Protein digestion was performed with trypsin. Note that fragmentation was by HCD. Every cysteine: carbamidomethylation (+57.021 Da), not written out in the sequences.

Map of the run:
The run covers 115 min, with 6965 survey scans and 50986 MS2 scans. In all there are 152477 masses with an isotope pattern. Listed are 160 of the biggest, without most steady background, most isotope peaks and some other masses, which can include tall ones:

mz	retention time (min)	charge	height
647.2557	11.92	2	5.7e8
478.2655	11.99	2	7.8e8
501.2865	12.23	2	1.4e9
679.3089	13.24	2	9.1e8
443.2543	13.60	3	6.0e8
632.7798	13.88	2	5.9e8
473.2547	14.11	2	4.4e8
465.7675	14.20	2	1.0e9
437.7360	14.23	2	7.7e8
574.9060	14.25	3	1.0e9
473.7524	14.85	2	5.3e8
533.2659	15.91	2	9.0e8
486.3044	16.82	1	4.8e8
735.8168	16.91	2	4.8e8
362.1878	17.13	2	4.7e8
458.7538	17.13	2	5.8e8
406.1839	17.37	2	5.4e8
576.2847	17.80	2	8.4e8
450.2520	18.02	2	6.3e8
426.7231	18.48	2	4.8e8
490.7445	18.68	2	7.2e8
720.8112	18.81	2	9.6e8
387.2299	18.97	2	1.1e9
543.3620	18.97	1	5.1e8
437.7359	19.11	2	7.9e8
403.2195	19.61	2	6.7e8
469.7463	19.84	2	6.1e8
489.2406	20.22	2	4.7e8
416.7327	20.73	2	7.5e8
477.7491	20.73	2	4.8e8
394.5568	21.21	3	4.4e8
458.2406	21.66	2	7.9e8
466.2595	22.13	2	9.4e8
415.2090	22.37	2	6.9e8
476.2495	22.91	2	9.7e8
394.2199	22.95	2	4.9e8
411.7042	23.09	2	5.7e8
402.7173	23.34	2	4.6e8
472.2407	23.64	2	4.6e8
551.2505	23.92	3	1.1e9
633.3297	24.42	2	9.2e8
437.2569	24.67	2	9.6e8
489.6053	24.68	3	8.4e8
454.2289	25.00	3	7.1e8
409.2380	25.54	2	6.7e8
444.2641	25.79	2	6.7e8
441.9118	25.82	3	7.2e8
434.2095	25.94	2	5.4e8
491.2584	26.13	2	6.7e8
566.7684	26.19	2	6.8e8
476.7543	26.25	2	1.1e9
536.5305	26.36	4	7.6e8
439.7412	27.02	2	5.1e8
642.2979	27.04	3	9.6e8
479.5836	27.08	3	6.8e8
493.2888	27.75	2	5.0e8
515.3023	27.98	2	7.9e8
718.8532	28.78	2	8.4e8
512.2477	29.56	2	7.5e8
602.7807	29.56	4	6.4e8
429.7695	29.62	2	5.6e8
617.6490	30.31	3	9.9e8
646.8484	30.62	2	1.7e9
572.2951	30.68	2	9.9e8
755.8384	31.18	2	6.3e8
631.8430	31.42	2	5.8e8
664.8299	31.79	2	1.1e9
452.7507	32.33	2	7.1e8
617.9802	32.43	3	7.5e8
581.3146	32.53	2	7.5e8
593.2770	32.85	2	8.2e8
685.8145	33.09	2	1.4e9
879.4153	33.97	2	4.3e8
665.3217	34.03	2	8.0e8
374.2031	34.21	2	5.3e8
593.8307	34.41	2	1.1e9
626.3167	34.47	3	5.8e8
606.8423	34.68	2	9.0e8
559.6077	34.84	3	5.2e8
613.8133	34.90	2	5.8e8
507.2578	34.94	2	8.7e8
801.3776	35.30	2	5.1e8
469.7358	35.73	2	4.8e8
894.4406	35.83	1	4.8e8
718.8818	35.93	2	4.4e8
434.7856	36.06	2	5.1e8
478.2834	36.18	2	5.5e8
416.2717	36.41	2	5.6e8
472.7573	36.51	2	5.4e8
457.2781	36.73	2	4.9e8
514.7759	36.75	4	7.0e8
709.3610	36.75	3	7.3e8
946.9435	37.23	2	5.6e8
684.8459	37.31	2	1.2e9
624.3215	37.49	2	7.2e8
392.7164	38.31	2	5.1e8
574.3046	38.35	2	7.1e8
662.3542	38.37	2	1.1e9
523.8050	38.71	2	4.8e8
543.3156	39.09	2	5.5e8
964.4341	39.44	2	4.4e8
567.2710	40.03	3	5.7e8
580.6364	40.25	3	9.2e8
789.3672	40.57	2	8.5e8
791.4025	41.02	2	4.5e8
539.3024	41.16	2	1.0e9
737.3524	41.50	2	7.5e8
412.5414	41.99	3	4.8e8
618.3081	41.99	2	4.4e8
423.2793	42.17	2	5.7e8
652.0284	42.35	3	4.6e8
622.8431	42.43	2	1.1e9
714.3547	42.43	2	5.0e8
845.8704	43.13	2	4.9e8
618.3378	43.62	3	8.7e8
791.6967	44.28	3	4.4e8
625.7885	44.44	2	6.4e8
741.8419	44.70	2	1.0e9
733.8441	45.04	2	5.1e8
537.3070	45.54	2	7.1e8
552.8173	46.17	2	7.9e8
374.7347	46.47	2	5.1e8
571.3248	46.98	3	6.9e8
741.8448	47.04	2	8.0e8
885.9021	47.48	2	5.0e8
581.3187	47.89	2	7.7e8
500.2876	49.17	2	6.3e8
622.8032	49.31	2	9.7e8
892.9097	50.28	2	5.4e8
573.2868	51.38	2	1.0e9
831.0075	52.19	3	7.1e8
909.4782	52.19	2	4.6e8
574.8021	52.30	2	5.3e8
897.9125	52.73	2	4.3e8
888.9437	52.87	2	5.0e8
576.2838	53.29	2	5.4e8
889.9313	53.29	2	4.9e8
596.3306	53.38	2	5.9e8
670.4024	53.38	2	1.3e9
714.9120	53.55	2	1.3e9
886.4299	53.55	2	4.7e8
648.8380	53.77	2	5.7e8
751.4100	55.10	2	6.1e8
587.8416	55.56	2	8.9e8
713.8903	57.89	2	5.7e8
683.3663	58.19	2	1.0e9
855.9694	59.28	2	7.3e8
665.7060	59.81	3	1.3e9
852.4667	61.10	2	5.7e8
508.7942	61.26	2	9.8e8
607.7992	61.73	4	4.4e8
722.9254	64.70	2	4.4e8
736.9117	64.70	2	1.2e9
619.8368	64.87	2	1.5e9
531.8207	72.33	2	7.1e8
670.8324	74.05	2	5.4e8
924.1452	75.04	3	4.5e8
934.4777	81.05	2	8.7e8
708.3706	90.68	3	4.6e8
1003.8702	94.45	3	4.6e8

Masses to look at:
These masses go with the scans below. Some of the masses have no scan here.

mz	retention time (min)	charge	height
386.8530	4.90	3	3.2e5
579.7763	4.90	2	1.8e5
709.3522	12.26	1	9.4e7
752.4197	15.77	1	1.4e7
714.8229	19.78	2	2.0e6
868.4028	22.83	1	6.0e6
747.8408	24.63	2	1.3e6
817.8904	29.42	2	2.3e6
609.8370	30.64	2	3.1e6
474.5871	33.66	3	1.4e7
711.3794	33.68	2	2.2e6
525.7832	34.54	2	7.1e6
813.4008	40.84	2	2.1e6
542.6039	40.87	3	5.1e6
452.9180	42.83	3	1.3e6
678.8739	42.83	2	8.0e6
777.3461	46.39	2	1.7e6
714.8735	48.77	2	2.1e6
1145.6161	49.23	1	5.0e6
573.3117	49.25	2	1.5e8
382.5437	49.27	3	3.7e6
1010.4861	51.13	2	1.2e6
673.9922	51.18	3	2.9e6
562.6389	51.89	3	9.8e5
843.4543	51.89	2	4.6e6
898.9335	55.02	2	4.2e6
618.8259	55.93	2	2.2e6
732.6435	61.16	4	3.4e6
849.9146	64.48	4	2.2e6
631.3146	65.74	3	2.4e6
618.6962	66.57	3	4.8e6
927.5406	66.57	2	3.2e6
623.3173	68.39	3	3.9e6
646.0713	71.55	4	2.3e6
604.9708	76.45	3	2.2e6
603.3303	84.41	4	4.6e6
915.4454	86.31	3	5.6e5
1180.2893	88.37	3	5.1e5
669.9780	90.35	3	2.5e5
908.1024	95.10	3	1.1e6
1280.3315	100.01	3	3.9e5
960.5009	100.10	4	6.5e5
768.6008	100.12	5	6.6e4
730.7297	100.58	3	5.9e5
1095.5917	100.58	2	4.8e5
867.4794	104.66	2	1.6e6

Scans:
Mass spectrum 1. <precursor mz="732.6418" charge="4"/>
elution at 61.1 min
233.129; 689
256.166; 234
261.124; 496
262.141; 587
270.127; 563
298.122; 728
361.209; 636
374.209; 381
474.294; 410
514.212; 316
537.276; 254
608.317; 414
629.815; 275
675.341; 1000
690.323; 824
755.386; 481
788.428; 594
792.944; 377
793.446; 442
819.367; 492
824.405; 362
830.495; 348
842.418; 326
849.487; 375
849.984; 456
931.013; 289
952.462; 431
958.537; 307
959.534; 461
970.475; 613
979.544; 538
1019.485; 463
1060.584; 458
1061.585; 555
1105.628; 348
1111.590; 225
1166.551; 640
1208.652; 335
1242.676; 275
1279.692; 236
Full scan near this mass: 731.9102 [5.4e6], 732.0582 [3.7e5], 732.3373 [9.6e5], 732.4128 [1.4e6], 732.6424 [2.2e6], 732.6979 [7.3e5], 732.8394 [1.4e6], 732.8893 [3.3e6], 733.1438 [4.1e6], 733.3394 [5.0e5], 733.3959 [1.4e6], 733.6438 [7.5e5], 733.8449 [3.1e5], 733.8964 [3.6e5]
What each peak is: 262.141: y2 | 361.209: y3 | 474.294: y4 | 1105.628: y9 | 792.944: y13++ | 849.487: y14++ | 931.013: y15++ | 979.544: y16++ | 537.276: b5 | 608.317: b6 | 755.386: b7 | 842.418: b8 | 970.475: b9 | 824.405: b8-H2O | 952.462: b9-H2O | 374.209: int(PYL) | 793.446: y13++ 13C | 849.984: y14++ 13C
Suggested sequence: ALTNHAFSQPYLLTQHYNQLLIVDK [firm]

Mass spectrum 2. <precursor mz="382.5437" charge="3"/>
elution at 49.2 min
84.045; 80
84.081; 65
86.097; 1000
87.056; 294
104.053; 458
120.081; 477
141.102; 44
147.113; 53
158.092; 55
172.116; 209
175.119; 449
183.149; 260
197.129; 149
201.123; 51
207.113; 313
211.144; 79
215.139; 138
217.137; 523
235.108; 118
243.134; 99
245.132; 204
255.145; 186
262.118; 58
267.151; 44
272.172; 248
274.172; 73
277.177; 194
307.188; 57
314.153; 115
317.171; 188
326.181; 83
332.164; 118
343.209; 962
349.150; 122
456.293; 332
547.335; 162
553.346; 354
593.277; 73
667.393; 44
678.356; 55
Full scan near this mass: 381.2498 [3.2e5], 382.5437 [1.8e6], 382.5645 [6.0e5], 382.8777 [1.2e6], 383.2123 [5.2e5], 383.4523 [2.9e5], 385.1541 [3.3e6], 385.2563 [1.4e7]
What each peak is: 175.119: y1 | 272.172: y2 | 343.209: y3 | 456.293: y4 | 553.346: y5 | 277.177: y5++ | 667.393: y6 | 245.132: b2 | 332.164: b3 | 593.277: b5 | 158.092: y1-NH3 | 255.145: y2-NH3 | 326.181: y3-NH3 | 314.153: b3-H2O | 217.137: a2 | 183.149: int(PI-CO) | 201.123: int(IS) | 207.113: int(SF-CO) | 211.144: int(PI) | 235.108: int(SF) | 262.118: int(FN) | 349.150: int(SFN) | 86.097: imm L/I | 87.056: imm N | 104.053: imm M | 120.081: imm F
Suggested sequence: MISFNPIAPR [firm]

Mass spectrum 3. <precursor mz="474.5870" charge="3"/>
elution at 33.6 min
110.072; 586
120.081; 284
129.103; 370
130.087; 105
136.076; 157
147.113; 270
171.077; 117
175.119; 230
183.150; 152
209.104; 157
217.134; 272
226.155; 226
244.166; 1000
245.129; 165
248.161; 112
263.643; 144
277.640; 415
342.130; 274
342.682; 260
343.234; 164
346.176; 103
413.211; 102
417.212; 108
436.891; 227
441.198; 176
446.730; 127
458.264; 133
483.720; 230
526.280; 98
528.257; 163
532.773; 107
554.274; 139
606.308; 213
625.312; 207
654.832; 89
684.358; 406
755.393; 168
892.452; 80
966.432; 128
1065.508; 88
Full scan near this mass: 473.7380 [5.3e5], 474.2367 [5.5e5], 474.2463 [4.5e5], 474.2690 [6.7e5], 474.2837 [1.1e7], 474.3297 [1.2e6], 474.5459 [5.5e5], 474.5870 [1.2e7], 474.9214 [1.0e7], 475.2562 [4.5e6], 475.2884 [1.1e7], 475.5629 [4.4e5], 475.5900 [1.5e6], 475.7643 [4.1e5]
What each peak is: 147.113: y1 | 244.166: y2 | 343.234: y3 | 458.264: y4 | 684.358: y6 | 342.682: y6++ | 755.393: y7 | 892.452: y8 | 446.730: y8++ | 532.773: y10++ | 606.308: y11++ | 654.832: y12++ | 436.891: y12+++ | 129.103: y1-H2O | 130.087: y1-NH3 | 226.155: y2-H2O | 183.150: a2 | 209.104: int(AH) | 217.134: int(PF-CO) | 245.129: int(PF) | 342.130: int(PED) | 346.176: int(PFT) | 417.212: int(PFTA) | 441.198: int(PEDV) | 554.274: int(PFTAH) | 625.312: int(PFTAHA) | 110.072: imm H | 120.081: imm F
Suggested sequence: LPFTAHAPEDVPK [firm]

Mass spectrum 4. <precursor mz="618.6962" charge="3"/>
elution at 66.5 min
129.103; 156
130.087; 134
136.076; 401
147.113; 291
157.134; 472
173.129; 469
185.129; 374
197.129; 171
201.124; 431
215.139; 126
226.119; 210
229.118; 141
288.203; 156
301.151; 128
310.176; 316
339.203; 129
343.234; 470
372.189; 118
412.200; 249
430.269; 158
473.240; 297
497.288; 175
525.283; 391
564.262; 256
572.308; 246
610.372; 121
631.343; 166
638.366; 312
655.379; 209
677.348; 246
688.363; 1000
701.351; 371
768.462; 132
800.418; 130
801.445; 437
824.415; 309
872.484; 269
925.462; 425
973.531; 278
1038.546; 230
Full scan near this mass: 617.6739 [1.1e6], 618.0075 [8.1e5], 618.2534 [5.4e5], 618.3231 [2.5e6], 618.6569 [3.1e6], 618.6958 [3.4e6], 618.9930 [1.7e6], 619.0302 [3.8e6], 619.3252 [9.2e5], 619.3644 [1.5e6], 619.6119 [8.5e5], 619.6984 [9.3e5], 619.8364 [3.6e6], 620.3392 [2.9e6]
What each peak is: 147.113: y1 | 343.234: y3 | 430.269: y4 | 631.343: y6 | 688.363: y7 | 801.445: y8 | 872.484: y9 | 973.531: y10 | 185.129: b2 | 655.379: b7 | 768.462: b8 | 129.103: y1-H2O | 130.087: y1-NH3 | 339.203: b4-H2O | 157.134: a2 | 197.129: int(PV) | 215.139: int(LT) | 301.151: int(ATQ) | 372.189: int(ATQA)
Suggested sequence: ALATQAVLLTALGNSSPVK [firm]

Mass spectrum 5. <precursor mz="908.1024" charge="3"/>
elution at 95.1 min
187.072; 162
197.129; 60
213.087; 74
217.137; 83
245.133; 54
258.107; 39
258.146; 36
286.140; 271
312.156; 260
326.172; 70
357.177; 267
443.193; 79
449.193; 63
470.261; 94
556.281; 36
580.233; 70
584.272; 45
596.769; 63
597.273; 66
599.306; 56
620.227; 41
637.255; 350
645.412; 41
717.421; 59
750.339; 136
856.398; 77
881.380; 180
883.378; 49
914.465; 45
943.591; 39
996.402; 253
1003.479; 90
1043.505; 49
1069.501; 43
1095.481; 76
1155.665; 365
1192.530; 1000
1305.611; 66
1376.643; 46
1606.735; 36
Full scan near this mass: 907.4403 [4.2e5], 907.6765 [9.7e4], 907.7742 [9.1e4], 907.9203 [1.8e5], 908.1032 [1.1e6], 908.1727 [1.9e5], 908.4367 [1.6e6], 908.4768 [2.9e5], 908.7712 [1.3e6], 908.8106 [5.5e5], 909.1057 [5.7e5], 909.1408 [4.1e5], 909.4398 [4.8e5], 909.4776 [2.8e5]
What each peak is: 449.193: y3 | 580.233: y4 | 637.255: y5 | 750.339: y6 | 881.380: y7 | 996.402: y8 | 1095.481: y9 | 1192.530: y10 | 596.769: y10++ | 1305.611: y11 | 1376.643: y12 | 1606.735: y14 | 187.072: b2 | 286.140: b3 | 357.177: b4 | 470.261: b5 | 599.306: b6 | 856.398: b8 | 1003.479: b9 | 620.227: y5-NH3 | 258.146: a3 | 197.129: int(PV) | 217.137: int(MI-CO) | 245.133: int(MI) | 258.107: int(EQ) | 312.156: int(PVD) | 443.193: int(PVDM) | 556.281: int(PVDMI) | 597.273: y10++ 13C
Suggested sequence: DAVAIEQEFLTEALPVDMIGMNCR [firm]

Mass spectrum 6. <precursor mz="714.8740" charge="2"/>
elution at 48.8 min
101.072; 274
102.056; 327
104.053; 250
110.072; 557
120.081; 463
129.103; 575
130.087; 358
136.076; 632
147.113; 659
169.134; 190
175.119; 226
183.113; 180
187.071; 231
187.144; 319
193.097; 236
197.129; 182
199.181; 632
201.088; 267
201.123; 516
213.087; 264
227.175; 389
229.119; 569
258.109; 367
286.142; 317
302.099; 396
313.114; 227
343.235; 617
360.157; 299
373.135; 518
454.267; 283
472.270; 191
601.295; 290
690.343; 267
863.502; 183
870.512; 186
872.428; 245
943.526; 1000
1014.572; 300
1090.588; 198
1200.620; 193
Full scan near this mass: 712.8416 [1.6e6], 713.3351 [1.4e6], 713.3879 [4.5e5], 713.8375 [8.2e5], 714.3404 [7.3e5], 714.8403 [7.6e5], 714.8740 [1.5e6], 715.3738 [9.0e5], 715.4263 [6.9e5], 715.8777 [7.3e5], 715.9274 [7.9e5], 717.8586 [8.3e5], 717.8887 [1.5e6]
What each peak is: 147.113: y1 | 343.235: y3 | 943.526: y8 | 472.270: y8++ | 1014.572: y9 | 1200.620: y11 | 229.119: b2 | 286.142: b3 | 129.103: y1-H2O | 130.087: y1-NH3 | 454.267: y4-NH3 | 201.123: a2 | 258.109: int(GEA) | 302.099: int(DGE) | 360.157: int(PDF) | 373.135: int(DGEA) | 101.072: imm Q | 102.056: imm E | 120.081: imm F
Suggested sequence: IDGEAPDFLQPVK [firm]

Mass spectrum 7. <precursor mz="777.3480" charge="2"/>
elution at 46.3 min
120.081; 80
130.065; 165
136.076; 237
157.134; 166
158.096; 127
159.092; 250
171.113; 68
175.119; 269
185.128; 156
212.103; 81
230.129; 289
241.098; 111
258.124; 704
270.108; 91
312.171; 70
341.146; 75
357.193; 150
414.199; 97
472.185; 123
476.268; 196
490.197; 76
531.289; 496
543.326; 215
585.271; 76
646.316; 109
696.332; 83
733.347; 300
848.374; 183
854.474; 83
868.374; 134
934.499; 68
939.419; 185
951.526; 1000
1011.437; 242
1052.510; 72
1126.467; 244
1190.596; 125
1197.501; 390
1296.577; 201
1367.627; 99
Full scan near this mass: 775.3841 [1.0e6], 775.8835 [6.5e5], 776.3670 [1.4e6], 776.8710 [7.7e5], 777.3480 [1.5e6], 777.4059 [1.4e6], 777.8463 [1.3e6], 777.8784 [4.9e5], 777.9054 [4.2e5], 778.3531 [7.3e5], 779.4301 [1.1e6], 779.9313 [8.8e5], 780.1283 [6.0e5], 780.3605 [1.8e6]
What each peak is: no ion series assigned
Suggested sequence: no reliable match

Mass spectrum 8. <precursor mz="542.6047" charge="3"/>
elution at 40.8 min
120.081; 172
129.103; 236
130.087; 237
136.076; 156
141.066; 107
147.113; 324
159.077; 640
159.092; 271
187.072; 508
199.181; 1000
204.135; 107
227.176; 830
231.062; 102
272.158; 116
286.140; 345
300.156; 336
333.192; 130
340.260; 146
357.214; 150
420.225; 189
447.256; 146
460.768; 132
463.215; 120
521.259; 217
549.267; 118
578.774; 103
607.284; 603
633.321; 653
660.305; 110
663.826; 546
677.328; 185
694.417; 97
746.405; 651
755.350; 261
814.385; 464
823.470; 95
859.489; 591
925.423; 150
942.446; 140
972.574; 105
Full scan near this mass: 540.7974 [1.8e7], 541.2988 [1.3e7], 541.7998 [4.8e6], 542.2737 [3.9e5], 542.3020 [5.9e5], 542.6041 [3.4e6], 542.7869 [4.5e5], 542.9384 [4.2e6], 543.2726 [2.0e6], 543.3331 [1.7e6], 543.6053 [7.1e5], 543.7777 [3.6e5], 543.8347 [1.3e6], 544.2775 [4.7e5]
What each peak is: 147.113: y1 | 333.192: y2 | 420.225: y3 | 549.267: y4 | 677.328: y5 | 814.385: y6 | 942.446: y7 | 521.259: y8++ | 578.774: y9++ | 607.284: y10++ | 663.826: y11++ | 187.072: b2 | 300.156: b3 | 129.103: y1-H2O | 130.087: y1-NH3 | 660.305: y5-NH3 | 925.423: y7-NH3 | 463.215: y7-NH3++ | 159.077: a2 | 272.158: a3 | 199.181: int(IL-CO) | 227.176: int(IL) | 286.140: int(LGD) | 159.092: imm W
Suggested sequence: DAILGDVQHQESWK [firm]

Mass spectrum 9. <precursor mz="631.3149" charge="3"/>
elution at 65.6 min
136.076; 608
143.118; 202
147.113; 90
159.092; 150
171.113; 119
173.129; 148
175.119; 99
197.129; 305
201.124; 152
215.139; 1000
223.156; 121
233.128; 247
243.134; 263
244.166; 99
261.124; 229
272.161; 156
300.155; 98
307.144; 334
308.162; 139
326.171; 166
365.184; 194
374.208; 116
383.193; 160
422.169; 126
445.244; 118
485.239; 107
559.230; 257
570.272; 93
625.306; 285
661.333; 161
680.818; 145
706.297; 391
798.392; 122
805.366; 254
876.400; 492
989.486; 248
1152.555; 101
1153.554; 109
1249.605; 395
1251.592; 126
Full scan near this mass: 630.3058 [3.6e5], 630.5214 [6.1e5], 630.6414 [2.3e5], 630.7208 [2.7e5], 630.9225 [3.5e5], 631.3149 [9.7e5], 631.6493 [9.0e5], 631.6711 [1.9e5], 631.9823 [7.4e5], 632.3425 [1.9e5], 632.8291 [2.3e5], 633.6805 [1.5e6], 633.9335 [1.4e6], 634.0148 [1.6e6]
What each peak is: 147.113: y1 | 307.144: y2 | 422.169: y3 | 559.230: y4 | 706.297: y5 | 805.366: y6 | 876.400: y7 | 989.486: y8 | 1152.555: y9 | 1249.605: y10 | 625.306: y10++ | 243.134: b2 | 680.818: y11-H2O++ | 326.171: b3-H2O | 383.193: b4-H2O | 215.139: a2 | 143.118: int(GI-CO) | 171.113: int(GI) | 233.128: int(PY-CO) | 261.124: int(PY) | 272.161: int(ITG) | 300.155: int(GIE) | 374.208: int(PYL) | 445.244: int(PYLA) | 136.076: imm Y | 1153.554: y9 13C
Suggested sequence: EITGIEPYLAVFHDCK [firm]

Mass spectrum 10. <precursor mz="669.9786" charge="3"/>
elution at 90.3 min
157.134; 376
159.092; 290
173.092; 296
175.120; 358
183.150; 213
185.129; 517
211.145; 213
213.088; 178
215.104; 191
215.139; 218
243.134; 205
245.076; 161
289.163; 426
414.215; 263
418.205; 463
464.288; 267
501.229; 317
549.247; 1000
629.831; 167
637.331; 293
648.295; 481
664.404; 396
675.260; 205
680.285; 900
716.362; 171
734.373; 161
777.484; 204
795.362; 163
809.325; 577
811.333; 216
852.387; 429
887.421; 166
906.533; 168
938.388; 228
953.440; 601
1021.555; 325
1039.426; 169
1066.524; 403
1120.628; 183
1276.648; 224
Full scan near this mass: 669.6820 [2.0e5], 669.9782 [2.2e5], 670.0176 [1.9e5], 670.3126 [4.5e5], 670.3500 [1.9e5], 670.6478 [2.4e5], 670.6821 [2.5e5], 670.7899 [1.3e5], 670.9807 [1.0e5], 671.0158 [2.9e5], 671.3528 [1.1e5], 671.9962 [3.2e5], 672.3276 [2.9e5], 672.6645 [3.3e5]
What each peak is: 175.120: y1 | 289.163: y2 | 418.205: y3 | 549.247: y4 | 680.285: y5 | 809.325: y6 | 1039.426: y8 | 185.129: b2 | 157.134: a2 | 215.139: int(LE-CO) | 243.134: int(LE) | 414.215: int(LNW) | 159.092: imm W
Suggested sequence: ALLNWLEETEEMMENR [firm]

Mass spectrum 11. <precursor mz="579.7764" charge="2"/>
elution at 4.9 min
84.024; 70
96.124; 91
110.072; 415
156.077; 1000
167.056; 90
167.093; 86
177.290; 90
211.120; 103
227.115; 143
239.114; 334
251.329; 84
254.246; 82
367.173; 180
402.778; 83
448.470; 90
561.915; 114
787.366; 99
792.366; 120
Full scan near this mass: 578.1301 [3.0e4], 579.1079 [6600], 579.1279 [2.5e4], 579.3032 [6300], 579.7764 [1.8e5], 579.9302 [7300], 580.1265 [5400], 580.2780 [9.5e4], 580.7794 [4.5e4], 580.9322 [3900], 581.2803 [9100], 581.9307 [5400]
What each peak is: 156.077: y1 | 227.115: y2 | 239.114: b2 | 367.173: b3 | 211.120: a2 | 110.072: imm H
Suggested sequence: THQHQGTAAAH [good]

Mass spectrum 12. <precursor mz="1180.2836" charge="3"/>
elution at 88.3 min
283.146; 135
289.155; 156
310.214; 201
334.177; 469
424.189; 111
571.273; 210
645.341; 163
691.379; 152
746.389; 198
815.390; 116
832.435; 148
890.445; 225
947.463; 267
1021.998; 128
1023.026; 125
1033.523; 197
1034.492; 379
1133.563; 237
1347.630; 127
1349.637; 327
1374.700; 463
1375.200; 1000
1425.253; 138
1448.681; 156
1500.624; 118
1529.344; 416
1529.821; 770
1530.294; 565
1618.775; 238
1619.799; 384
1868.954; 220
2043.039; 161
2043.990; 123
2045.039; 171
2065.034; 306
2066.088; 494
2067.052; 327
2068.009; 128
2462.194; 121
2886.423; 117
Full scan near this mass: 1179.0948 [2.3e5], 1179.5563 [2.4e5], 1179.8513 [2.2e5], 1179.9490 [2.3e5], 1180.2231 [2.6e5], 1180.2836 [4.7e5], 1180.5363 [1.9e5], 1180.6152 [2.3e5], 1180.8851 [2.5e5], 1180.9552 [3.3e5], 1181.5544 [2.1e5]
What each peak is: no ion series assigned
Suggested sequence: no confident match

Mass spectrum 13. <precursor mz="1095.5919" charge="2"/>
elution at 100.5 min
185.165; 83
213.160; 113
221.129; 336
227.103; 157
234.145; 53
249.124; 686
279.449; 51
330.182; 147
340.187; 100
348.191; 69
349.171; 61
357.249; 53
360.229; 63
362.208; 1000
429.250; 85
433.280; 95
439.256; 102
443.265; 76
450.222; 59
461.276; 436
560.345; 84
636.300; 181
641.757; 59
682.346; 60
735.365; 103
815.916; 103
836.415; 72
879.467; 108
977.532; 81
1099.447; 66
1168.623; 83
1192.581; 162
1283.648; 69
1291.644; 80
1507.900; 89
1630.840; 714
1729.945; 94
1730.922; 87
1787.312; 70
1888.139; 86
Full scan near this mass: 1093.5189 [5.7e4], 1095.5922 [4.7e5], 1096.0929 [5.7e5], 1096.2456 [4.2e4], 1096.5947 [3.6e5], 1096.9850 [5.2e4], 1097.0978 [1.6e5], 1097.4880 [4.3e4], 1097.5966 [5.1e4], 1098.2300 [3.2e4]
What each peak is: 234.145: y2 | 349.171: y3 | 450.222: y4 | 636.300: y5 | 735.365: y6 | 836.415: y7 | 1192.581: y10 | 1291.644: y11 | 1630.840: y14 | 815.916: y14++ | 249.124: b2 | 362.208: b3 | 461.276: b4 | 560.345: b5 | 443.265: b4-H2O | 221.129: a2 | 433.280: a4 | 185.165: int(LV-CO) | 213.160: int(LV) | 227.103: int(PE) | 340.187: int(PEL) | 360.229: int(FLV) | 439.256: int(VPEL)
Suggested sequence: TFLVVPELVNELTVWTDSK [firm]

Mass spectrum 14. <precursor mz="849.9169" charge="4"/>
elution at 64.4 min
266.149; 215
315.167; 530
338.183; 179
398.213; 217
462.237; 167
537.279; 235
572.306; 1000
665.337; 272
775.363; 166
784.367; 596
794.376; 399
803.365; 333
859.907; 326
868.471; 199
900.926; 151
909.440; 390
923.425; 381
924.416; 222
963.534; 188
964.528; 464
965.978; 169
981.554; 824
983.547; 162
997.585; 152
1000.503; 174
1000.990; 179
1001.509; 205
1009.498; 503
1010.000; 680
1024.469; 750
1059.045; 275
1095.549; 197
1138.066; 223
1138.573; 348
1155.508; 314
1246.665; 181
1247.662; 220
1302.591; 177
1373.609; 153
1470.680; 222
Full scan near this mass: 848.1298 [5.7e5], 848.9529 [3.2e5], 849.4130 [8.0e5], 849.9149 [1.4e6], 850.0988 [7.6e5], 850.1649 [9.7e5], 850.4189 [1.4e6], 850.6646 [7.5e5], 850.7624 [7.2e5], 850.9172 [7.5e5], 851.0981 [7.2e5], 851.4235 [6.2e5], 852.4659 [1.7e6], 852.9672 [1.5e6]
What each peak is: 398.213: y3 | 803.365: y13++ | 859.907: y14++ | 909.440: y15++ | 965.978: y16++ | 1009.498: y17++ | 1138.066: y20++ | 315.167: b3 | 462.237: b4 | 900.926: y15-NH3++ | 1000.990: y17-NH3++ | 775.363: b8-NH3 | 1010.000: y17++ 13C | 1138.573: y20++ 13C
Suggested sequence: SQVFSTAADSQSAVSIVIYEGERPMVMDNHK [good]
Apparently also in the isolation window: QYLGVHGLLPPAFMTEEQQAYR, charge 3, m/z 850.09; its peaks: 338.183: y2 | 537.279: y4 | 665.337: y5 | 868.471: b8 | 923.425: y7 | 981.554: b9 | 1024.469: y8 | 1155.508: y9 | 1302.591: y10 | 1470.680: y12

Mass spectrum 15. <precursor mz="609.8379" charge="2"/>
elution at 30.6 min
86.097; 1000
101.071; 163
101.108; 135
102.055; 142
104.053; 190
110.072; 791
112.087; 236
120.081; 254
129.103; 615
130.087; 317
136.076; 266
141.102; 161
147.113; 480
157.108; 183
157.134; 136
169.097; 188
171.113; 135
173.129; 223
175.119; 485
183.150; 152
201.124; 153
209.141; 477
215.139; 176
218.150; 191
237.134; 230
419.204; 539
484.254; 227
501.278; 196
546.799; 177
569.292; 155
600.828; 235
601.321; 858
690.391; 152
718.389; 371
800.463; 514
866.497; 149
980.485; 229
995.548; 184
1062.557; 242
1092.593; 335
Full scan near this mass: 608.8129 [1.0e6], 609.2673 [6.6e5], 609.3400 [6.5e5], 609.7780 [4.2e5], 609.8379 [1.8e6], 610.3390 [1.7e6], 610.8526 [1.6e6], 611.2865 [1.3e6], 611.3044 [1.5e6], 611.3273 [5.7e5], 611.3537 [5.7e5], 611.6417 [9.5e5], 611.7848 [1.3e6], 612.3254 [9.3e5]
What each peak is: 175.119: y1 | 501.278: y5 | 800.463: y8 | 1062.557: y10 | 419.204: b3 | 718.389: b6 | 157.108: y1-H2O | 484.254: y5-NH3 | 690.391: a6 | 600.828: precursor-H2O++ | 601.321: precursor-NH3++ | 173.129: int(SI-CO) | 201.124: int(SI) | 86.097: imm L/I | 112.087: imm R-NH3 | 120.081: imm F
Suggested sequence: RFDSIVPTAGR [good]

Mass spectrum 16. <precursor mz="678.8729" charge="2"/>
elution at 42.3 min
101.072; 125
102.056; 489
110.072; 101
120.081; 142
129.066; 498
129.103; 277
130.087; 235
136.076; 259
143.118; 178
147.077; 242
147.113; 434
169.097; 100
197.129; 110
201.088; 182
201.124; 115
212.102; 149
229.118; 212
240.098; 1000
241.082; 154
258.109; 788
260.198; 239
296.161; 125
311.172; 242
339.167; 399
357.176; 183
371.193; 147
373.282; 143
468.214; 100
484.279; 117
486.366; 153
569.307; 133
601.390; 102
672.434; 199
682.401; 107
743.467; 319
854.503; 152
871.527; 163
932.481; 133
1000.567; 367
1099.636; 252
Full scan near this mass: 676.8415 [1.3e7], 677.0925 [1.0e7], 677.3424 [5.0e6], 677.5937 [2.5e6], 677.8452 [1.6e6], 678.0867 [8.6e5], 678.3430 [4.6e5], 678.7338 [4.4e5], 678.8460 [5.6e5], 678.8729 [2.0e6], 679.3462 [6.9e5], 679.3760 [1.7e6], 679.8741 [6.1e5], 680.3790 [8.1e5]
What each peak is: 147.113: y1 | 260.198: y2 | 373.282: y3 | 486.366: y4 | 601.390: y5 | 672.434: y6 | 743.467: y7 | 871.527: y8 | 1000.567: y9 | 1099.636: y10 | 258.109: b2 | 357.176: b3 | 129.103: y1-H2O | 130.087: y1-NH3 | 854.503: y8-NH3 | 240.098: b2-H2O | 241.082: b2-NH3 | 339.167: b3-H2O | 468.214: b4-H2O | 102.056: a1 | 201.124: int(VE-CO) | 229.118: int(VE) | 371.193: int(AADI) | 101.072: imm Q
Suggested sequence: EQVEQAADIIIK [firm]

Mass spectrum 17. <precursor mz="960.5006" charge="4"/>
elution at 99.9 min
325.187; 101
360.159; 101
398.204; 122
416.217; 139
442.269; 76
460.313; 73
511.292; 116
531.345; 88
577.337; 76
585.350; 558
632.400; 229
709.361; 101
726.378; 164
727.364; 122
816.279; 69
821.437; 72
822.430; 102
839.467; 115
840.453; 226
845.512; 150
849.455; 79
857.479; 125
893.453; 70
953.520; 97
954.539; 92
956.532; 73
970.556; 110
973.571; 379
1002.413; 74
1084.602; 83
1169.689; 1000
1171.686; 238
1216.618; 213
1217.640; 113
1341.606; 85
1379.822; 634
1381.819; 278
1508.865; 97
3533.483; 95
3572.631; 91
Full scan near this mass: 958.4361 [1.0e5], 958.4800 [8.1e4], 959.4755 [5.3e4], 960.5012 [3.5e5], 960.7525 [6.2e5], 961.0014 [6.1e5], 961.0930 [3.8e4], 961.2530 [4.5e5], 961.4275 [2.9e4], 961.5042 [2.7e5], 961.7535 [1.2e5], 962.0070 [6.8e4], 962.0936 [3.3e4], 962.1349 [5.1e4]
What each peak is: 460.313: y4 | 531.345: y5 | 632.400: y6 | 845.512: y8 | 973.571: y9 | 1169.689: y11 | 585.350: y11++ | 1379.822: y13 | 1508.865: y14 | 416.217: b4 | 857.479: b8 | 970.556: b9 | 1216.618: b11 | 956.532: y9-NH3 | 398.204: b4-H2O | 511.292: b5-H2O | 726.378: b7-H2O | 727.364: b7-NH3 | 839.467: b8-H2O | 840.453: b8-NH3 | 953.520: b9-NH3 | 325.187: int(PVQ) | 360.159: int(LMD) | 442.269: int(INTL)
Suggested sequence: LSNTINTLLMDLGLDDEEGTNAEPIPVQNVTASILK [good]

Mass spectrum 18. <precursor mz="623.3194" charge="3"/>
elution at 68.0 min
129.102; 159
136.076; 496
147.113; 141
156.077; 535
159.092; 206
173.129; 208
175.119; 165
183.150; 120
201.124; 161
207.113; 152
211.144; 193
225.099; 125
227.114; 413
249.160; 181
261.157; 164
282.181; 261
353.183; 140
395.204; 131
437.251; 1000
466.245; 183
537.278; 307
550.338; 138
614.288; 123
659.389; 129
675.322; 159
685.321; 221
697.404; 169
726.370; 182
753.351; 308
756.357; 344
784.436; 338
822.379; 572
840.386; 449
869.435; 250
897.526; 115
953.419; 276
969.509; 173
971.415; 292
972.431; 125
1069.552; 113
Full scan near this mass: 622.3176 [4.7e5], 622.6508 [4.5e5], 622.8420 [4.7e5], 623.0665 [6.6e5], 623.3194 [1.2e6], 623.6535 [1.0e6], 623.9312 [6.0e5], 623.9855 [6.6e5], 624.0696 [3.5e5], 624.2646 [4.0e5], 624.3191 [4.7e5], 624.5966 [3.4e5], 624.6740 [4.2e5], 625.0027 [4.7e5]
What each peak is: 156.077: y1 | 227.114: y2 | 437.251: y4 | 550.338: y5 | 697.404: y6 | 784.436: y7 | 897.526: y8 | 225.099: b2 | 395.204: b4 | 466.245: b5 | 537.278: b6 | 753.351: b8 | 840.386: b9 | 822.379: b9-H2O | 953.419: b10-H2O | 173.129: int(IS-CO) | 183.150: int(LP-CO) | 201.124: int(IS) | 211.144: int(LP) | 282.181: int(PLA)
Suggested sequence: HSGIAATDSMISFLPLAH [firm]

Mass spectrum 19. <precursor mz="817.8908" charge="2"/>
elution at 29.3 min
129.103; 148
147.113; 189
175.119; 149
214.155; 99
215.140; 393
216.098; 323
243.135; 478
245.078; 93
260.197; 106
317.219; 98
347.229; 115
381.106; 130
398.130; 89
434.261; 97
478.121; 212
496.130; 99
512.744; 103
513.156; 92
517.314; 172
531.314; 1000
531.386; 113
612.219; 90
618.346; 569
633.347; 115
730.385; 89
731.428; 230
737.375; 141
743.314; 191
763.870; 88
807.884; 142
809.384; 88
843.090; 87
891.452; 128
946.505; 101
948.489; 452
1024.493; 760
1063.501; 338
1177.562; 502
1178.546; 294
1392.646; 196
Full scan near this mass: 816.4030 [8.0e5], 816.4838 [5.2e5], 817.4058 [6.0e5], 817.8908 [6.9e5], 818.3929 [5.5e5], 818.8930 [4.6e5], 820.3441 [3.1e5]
What each peak is: 147.113: y1 | 260.197: y2 | 347.229: y3 | 434.261: y4 | 531.314: y5 | 618.346: y6 | 731.428: y7 | 891.452: y8 | 948.489: y9 | 1063.501: y10 | 1177.562: y11 | 1392.646: y13 | 243.135: b2 | 129.103: y1-H2O | 215.140: a2 | 809.384: precursor-NH3++ | 216.098: int(SQ)
Suggested sequence: LESQNDGCLSPSSLK [firm]

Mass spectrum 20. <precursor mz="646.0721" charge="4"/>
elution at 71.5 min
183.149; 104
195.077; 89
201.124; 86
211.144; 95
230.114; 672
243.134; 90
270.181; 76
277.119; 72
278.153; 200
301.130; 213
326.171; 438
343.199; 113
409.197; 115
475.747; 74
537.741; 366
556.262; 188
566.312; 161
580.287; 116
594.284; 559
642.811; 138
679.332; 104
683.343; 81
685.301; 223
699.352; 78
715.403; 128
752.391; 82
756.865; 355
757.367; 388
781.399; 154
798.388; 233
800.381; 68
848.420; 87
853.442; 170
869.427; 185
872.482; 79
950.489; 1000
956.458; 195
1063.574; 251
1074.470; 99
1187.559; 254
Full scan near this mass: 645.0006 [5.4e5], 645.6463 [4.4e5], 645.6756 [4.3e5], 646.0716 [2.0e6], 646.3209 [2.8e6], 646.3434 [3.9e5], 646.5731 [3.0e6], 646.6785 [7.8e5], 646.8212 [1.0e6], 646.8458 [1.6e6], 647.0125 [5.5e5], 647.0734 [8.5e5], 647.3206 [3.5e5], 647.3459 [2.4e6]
What each peak is: 278.153: y2 | 409.197: y3 | 556.262: y4 | 685.301: y5 | 798.388: y6 | 869.427: y7 | 956.458: y8 | 301.130: b2 | 679.332: b5 | 1074.470: b8 | 537.741: b8++ | 1187.559: b9 | 594.284: b9++ | 642.811: b10++ | 699.352: b11++ | 756.865: b12++ | 183.149: int(LP-CO) | 201.124: int(LS) | 211.144: int(LP) | 243.134: int(EL) | 277.119: int(EF) | 326.171: int(PLD) | 757.367: b12++ 13C
Suggested sequence: YHQHLHEELPLDLSALEFMMK [firm]
Apparently also in the isolation window: TQLPTWPFFR, charge 2, m/z 646.85; its peaks: 230.114: b2 | 343.199: b3 | 566.312: y4 | 752.391: y5 | 950.489: y7 | 1063.574: y8

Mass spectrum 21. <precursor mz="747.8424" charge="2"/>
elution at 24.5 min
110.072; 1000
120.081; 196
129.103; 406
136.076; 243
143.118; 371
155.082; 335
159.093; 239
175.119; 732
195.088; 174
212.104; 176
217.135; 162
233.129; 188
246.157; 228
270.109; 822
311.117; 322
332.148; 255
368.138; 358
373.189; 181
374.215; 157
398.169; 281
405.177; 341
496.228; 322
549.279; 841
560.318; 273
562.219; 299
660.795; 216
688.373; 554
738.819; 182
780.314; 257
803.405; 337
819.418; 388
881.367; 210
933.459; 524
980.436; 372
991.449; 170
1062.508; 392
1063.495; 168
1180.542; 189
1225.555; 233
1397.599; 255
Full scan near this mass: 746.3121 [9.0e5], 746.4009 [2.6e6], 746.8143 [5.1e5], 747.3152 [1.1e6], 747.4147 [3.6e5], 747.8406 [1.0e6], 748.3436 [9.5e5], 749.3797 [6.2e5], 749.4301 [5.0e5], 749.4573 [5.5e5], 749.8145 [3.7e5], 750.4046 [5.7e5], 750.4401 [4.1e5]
What each peak is: 780.314: y8 | 881.367: y9 | 980.436: y10 | 1180.542: y12 | 129.103: y1-H2O | 405.177: y4-NH3 | 398.169: b4-H2O
Suggested sequence: DAQTVVTGGEDGSMK [good]
Apparently also in the isolation window: PGDYENMQSVQAR, charge 2, m/z 747.84; its peaks: 155.082: b2 | 175.119: y1 | 246.157: y2 | 270.109: b3 | 374.215: y3 | 560.318: y5 | 562.219: b5 | 688.373: y6 | 819.418: y7 | 933.459: y8 | 1225.555: y10

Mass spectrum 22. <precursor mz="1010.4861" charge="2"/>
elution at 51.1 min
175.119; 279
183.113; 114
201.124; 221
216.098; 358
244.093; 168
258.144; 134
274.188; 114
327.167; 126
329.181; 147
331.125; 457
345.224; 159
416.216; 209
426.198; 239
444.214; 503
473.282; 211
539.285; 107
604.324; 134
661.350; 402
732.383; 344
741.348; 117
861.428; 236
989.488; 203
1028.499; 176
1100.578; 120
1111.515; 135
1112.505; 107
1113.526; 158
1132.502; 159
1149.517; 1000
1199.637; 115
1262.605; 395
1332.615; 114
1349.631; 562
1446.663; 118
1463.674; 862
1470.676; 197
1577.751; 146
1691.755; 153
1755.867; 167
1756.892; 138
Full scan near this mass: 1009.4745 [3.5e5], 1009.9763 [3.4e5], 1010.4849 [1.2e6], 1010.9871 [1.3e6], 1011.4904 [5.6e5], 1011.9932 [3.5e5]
What each peak is: 175.119: y1 | 274.188: y2 | 345.224: y3 | 473.282: y4 | 604.324: y5 | 661.350: y6 | 732.383: y7 | 861.428: y8 | 989.488: y9 | 1149.517: y10 | 1262.605: y11 | 1349.631: y12 | 1463.674: y13 | 201.124: b2 | 258.144: b3 | 329.181: b4 | 444.214: b5 | 1132.502: y10-NH3 | 1332.615: y12-NH3 | 1446.663: y13-NH3 | 183.113: b2-H2O | 426.198: b5-H2O | 539.285: b6-H2O | 741.348: b8-NH3 | 416.216: a5 | 216.098: int(SGA) | 244.093: int(GAD) | 331.125: int(SGAD)
Suggested sequence: ISGADINSICQEAGMQAVR [firm]

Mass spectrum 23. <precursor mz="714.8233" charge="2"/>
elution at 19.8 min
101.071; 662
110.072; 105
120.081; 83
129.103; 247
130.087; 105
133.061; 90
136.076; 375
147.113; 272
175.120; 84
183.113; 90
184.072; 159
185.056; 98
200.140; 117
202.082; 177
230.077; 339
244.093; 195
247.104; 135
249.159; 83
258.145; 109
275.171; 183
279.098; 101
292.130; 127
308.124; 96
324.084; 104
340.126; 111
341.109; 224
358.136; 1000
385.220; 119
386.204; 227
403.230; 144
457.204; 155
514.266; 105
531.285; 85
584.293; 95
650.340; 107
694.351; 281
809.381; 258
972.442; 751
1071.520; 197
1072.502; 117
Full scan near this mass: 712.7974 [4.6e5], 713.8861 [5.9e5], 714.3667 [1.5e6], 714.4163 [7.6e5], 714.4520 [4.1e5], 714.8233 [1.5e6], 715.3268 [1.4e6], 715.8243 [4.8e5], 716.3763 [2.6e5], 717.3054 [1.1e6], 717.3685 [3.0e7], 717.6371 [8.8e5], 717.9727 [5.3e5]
What each peak is: 147.113: y1 | 275.171: y2 | 403.230: y3 | 531.285: y4 | 694.351: y5 | 809.381: y6 | 972.442: y7 | 1071.520: y8 | 230.077: b2 | 358.136: b3 | 457.204: b4 | 129.103: y1-H2O | 130.087: y1-NH3 | 258.145: y2-NH3 | 385.220: y3-H2O | 386.204: y3-NH3 | 514.266: y4-NH3 | 340.126: b3-H2O | 341.109: b3-NH3 | 202.082: a2 | 244.093: int(DQ) | 279.098: int(YD) | 292.130: int(YQ) | 101.071: imm Q | 136.076: imm Y
Suggested sequence: NDQVYDYQQQK [firm]

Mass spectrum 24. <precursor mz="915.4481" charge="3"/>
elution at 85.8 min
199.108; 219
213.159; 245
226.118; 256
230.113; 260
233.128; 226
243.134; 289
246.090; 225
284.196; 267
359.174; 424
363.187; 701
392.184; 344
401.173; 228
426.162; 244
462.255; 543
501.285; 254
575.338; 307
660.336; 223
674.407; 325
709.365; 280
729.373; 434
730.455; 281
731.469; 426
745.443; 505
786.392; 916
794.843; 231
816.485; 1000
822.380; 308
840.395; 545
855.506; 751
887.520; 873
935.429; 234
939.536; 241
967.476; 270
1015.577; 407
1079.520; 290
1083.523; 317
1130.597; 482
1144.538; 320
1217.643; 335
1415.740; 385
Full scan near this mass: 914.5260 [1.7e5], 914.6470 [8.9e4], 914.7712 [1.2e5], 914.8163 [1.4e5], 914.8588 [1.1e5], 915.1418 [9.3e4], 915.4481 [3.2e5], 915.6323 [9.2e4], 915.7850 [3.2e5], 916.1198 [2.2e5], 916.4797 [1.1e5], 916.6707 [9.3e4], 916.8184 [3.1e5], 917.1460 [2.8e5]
What each peak is: 363.187: y3 | 462.255: y4 | 575.338: y5 | 674.407: y6 | 745.443: y7 | 816.485: y8 | 887.520: y9 | 1015.577: y11 | 1130.597: y12 | 1217.643: y13 | 1415.740: y15 | 392.184: b3 | 840.395: b7 | 822.380: b7-H2O | 199.108: int(PT) | 213.159: int(VL) | 243.134: int(LE) | 284.196: int(GLL) | 426.162: int(YDF)
Suggested sequence: IYDFMGLLECSPTSDGAAAAVLVSEK [firm]

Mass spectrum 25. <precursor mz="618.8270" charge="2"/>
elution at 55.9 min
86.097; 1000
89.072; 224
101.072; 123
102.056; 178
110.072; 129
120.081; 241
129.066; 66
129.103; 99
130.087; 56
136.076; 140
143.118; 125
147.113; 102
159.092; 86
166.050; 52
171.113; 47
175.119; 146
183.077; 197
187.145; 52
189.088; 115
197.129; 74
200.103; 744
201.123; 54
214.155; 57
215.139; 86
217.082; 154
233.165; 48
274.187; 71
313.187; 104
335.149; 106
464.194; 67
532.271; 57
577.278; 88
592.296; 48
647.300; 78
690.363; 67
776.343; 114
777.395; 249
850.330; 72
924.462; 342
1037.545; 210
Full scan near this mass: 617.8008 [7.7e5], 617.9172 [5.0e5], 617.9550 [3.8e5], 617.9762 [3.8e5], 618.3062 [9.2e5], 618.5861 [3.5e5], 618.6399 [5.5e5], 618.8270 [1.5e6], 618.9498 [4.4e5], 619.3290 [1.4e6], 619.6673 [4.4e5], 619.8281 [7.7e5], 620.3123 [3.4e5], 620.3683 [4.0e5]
What each peak is: 175.119: y1 | 335.149: y2 | 464.194: y3 | 577.278: y4 | 690.363: y5 | 777.395: y6 | 924.462: y7 | 1037.545: y8 | 200.103: b2 | 313.187: b3 | 183.077: b2-NH3 | 201.123: int(SL) | 86.097: imm L/I | 101.072: imm Q | 102.056: imm E | 120.081: imm F
Suggested sequence: AQIFSLIECR [firm]

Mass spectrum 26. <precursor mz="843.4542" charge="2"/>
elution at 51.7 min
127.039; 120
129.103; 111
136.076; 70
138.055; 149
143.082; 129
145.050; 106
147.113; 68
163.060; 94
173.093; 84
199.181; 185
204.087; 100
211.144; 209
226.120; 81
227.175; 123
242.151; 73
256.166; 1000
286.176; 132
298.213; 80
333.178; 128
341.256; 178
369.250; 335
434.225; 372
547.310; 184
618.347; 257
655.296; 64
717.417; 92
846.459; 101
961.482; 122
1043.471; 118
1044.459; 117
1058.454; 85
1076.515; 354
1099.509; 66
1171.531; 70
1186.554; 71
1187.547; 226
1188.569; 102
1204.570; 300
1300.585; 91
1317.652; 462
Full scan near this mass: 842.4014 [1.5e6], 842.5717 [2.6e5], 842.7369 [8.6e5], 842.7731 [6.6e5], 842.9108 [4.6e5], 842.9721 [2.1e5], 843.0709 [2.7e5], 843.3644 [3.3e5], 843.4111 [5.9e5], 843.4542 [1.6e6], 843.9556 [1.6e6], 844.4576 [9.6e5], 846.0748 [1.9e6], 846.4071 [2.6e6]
What each peak is: 147.113: y1 | 333.178: y3 | 434.225: y4 | 547.310: y5 | 618.347: y6 | 717.417: y7 | 846.459: y8 | 961.482: y9 | 1076.515: y10 | 1204.570: y11 | 1317.652: y12 | 143.082: b2 | 256.166: b3 | 369.250: b4 | 129.103: y1-H2O | 1186.554: y11-H2O | 1187.547: y11-NH3 | 341.256: a4 | 199.181: int(LI-CO) | 227.175: int(LI) | 242.151: int(LQ) | 286.176: int(AIT) | 298.213: int(ALI)
Suggested sequence: AALILQDDEVAITGEK [firm]

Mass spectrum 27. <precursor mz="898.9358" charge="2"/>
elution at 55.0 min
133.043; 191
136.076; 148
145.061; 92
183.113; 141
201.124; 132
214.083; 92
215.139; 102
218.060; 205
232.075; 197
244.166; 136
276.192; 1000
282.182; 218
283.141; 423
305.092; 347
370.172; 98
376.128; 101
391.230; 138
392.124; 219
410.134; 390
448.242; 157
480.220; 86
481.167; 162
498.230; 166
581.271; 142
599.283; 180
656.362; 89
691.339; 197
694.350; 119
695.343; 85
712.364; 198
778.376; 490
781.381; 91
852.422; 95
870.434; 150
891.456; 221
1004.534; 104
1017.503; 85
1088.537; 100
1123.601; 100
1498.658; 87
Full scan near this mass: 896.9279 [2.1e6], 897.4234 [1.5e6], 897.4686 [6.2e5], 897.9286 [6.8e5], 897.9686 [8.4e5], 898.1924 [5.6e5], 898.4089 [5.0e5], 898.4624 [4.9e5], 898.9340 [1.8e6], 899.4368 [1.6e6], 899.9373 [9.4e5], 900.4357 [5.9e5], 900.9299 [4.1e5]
What each peak is: 410.134: y4 | 481.167: y5 | 201.124: b2 | 392.124: y4-H2O | 183.113: b2-H2O | 282.182: b3-H2O | 133.043: imm C(cam)
Suggested sequence: ISVPGQSQTLSAFACGSS [tentative]

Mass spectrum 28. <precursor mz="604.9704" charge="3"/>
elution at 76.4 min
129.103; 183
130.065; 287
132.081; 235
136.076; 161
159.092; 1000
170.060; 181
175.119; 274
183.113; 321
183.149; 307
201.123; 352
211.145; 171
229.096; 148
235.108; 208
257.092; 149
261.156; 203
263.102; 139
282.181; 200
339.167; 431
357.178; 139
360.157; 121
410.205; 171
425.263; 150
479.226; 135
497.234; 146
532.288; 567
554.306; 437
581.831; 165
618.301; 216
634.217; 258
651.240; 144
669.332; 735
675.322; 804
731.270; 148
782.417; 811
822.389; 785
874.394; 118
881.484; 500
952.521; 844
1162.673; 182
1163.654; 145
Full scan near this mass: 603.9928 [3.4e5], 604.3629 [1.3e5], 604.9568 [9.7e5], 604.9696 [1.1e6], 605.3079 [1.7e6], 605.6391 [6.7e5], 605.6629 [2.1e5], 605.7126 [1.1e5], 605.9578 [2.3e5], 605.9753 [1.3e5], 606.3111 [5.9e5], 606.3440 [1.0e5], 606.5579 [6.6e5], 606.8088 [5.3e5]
What each peak is: 175.119: y1 | 425.263: y3 | 554.306: y4 | 669.332: y5 | 782.417: y6 | 881.484: y7 | 952.521: y8 | 581.831: y10++ | 651.240: b5 | 183.149: int(PI-CO) | 211.145: int(PI) | 235.108: int(DF-CO) | 263.102: int(DF) | 282.181: int(PIA) | 360.157: int(FDP) | 159.092: imm W
Suggested sequence: WSDFDPIAVIDEIHR [firm]
Apparently also in the isolation window: EVQASFETVFGGNWNK, charge 3, m/z 604.96; its peaks: 261.156: y2 | 357.178: b3 | 618.301: y5 | 675.322: y6 | 822.389: y7

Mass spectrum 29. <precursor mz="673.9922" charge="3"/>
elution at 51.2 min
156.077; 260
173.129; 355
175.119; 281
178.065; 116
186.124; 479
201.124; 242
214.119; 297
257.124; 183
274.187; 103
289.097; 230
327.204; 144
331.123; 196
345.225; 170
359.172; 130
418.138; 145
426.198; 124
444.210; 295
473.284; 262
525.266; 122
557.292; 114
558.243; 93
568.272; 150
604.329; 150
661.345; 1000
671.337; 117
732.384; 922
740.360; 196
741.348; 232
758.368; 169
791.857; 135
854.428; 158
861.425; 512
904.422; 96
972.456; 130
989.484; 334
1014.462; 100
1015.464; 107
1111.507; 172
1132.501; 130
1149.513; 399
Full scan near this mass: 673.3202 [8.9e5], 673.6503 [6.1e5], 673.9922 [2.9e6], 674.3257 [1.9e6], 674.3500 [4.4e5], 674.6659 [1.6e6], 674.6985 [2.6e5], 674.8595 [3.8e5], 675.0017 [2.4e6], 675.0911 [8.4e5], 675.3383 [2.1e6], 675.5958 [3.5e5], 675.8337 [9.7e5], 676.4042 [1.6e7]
Same neutral mass as scan 22, at another charge and at about the same time. Recurring here: that scan's y3, y4, y5, y6, y7, y8, y9 and y10.
What each peak is: 175.119: y1 | 274.187: y2 | 345.225: y3 | 473.284: y4 | 604.329: y5 | 661.345: y6 | 732.384: y7 | 861.425: y8 | 989.484: y9 | 1149.513: y10 | 201.124: b2 | 444.210: b5 | 557.292: b6 | 671.337: b7 | 758.368: b8 | 972.456: y9-NH3 | 426.198: b5-H2O | 740.360: b8-H2O | 741.348: b8-NH3 | 854.428: b9-NH3 | 1014.462: b10-NH3 | 173.129: a2 | 289.097: int(CQ) | 331.123: int(SGAD) | 418.138: int(CQE) | 1015.464: b10-NH3 13C
Suggested sequence: ISGADINSICQEAGMQAVR [firm]

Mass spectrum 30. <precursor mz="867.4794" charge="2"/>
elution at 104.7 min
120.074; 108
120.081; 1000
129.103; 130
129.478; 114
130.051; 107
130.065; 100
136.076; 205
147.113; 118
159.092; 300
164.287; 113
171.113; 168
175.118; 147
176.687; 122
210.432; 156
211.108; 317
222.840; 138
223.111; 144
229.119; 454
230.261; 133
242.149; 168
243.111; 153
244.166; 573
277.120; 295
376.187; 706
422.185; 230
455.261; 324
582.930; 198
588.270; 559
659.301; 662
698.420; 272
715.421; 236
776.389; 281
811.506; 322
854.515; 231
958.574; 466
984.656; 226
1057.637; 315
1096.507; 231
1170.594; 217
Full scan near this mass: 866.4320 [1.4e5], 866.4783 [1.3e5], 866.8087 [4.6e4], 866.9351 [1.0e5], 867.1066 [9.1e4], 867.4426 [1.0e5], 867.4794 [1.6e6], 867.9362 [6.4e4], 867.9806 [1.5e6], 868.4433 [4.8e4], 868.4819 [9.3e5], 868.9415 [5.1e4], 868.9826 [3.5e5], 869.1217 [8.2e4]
What each peak is: 147.113: y1 | 244.166: y2 | 698.420: y6 | 811.506: y7 | 958.574: y8 | 1057.637: y9 | 130.051: b1 | 229.119: b2 | 376.187: b3 | 776.389: b7 | 129.103: y1-H2O | 211.108: b2-H2O | 588.270: b5-H2O | 659.301: b6-H2O | 171.113: int(AV) | 243.111: int(QN) | 277.120: int(FE) | 455.261: int(IVQN) | 120.081: imm F
Suggested sequence: (+42.01)-SVFETAVFIVQNLPK [firm]

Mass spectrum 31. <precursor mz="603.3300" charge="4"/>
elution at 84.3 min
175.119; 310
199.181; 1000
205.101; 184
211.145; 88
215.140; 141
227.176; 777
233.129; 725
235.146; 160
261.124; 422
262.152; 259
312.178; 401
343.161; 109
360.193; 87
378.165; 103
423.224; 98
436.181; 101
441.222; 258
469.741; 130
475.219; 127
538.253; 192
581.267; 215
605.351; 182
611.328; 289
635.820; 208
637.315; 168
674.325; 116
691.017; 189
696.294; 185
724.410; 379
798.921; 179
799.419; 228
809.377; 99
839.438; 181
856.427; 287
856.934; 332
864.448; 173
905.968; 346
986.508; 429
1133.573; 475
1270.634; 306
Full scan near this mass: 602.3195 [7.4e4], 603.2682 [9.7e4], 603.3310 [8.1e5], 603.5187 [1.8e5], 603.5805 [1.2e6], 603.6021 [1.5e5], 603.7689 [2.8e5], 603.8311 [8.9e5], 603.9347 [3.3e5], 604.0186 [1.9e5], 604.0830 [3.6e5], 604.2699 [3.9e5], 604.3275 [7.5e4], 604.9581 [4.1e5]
What each peak is: 175.119: y1 | 312.178: y2 | 441.222: y3 | 611.328: y5 | 724.410: y6 | 839.438: y7 | 986.508: y8 | 1133.573: y9 | 1270.634: y10 | 635.820: y10++ | 798.921: y13++ | 856.427: y14++ | 905.968: y15++ | 691.017: y17+++ | 227.176: b2 | 199.181: a2 | 211.145: int(LP) | 233.129: int(PY-CO) | 261.124: int(PY) | 343.161: int(DLN) | 360.193: int(PYV) | 378.165: int(YVD) | 475.219: int(PYVD) | 799.419: y13++ 13C | 856.934: y14++ 13C
Suggested sequence: LILPYVDLNVHFFDLGIEHR [firm]

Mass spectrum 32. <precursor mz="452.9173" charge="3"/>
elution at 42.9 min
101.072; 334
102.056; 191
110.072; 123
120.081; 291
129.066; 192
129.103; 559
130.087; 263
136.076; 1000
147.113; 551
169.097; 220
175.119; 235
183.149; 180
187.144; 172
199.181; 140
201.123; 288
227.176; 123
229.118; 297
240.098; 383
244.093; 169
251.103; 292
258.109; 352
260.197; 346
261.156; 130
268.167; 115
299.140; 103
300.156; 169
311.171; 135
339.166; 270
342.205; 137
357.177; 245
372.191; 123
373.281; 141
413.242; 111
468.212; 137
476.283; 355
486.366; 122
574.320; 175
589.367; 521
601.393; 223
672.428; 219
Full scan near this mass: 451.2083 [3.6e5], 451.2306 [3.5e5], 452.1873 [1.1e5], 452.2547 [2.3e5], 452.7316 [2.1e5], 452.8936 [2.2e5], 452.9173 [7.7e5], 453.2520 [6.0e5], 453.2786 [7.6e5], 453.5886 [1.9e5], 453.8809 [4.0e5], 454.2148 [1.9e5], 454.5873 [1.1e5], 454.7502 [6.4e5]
The same neutral mass as scan 16, at another charge. Shared peaks include that scan's b2, b3, y1, y2, y3, y4, y5 and y6.
What each peak is: 147.113: y1 | 260.197: y2 | 373.281: y3 | 187.144: y3++ | 486.366: y4 | 601.393: y5 | 672.428: y6 | 258.109: b2 | 357.177: b3 | 129.103: y1-H2O | 130.087: y1-NH3 | 240.098: b2-H2O | 339.166: b3-H2O | 468.212: b4-H2O | 102.056: a1 | 300.156: int(ADI) | 342.205: int(DII) | 413.242: int(ADII) | 101.072: imm Q
Suggested sequence: EQVEQAADIIIK [firm]

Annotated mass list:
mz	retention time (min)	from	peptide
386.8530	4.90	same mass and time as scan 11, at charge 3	THQHQGTAAAH
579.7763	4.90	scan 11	THQHQGTAAAH
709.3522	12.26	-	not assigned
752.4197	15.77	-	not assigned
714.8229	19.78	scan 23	NDQVYDYQQQK
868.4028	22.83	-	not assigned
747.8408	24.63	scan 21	DAQTVVTGGEDGSMK
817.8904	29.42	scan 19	LESQNDGCLSPSSLK
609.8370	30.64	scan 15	RFDSIVPTAGR
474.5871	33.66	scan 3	LPFTAHAPEDVPK
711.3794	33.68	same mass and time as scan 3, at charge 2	LPFTAHAPEDVPK
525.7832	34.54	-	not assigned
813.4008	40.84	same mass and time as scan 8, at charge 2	DAILGDVQHQESWK
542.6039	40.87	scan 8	DAILGDVQHQESWK
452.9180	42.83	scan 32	EQVEQAADIIIK
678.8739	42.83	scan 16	EQVEQAADIIIK
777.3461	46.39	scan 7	not assigned
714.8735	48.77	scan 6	IDGEAPDFLQPVK
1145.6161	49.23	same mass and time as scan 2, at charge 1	MISFNPIAPR
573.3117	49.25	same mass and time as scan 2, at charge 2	MISFNPIAPR
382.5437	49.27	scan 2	MISFNPIAPR
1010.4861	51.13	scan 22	ISGADINSICQEAGMQAVR
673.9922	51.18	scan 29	ISGADINSICQEAGMQAVR
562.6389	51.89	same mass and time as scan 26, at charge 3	AALILQDDEVAITGEK
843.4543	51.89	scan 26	AALILQDDEVAITGEK
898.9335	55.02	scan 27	ISVPGQSQTLSAFACGSS (uncertain)
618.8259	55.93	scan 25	AQIFSLIECR
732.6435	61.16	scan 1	ALTNHAFSQPYLLTQHYNQLLIVDK
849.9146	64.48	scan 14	SQVFSTAADSQSAVSIVIYEGERPMVMDNHK
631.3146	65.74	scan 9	EITGIEPYLAVFHDCK
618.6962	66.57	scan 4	ALATQAVLLTALGNSSPVK
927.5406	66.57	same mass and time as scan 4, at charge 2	ALATQAVLLTALGNSSPVK
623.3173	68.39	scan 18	HSGIAATDSMISFLPLAH
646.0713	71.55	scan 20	YHQHLHEELPLDLSALEFMMK
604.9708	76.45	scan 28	WSDFDPIAVIDEIHR
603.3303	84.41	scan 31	LILPYVDLNVHFFDLGIEHR
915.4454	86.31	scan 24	IYDFMGLLECSPTSDGAAAAVLVSEK
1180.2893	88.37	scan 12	not assigned
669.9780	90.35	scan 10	ALLNWLEETEEMMENR
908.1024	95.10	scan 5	DAVAIEQEFLTEALPVDMIGMNCR
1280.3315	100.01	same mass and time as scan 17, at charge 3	LSNTINTLLMDLGLDDEEGTNAEPIPVQNVTASILK
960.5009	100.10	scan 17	LSNTINTLLMDLGLDDEEGTNAEPIPVQNVTASILK
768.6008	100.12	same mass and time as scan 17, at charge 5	LSNTINTLLMDLGLDDEEGTNAEPIPVQNVTASILK
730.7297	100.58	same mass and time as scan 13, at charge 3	TFLVVPELVNELTVWTDSK
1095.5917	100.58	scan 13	TFLVVPELVNELTVWTDSK
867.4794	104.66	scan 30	(+42.01)-SVFETAVFIVQNLPK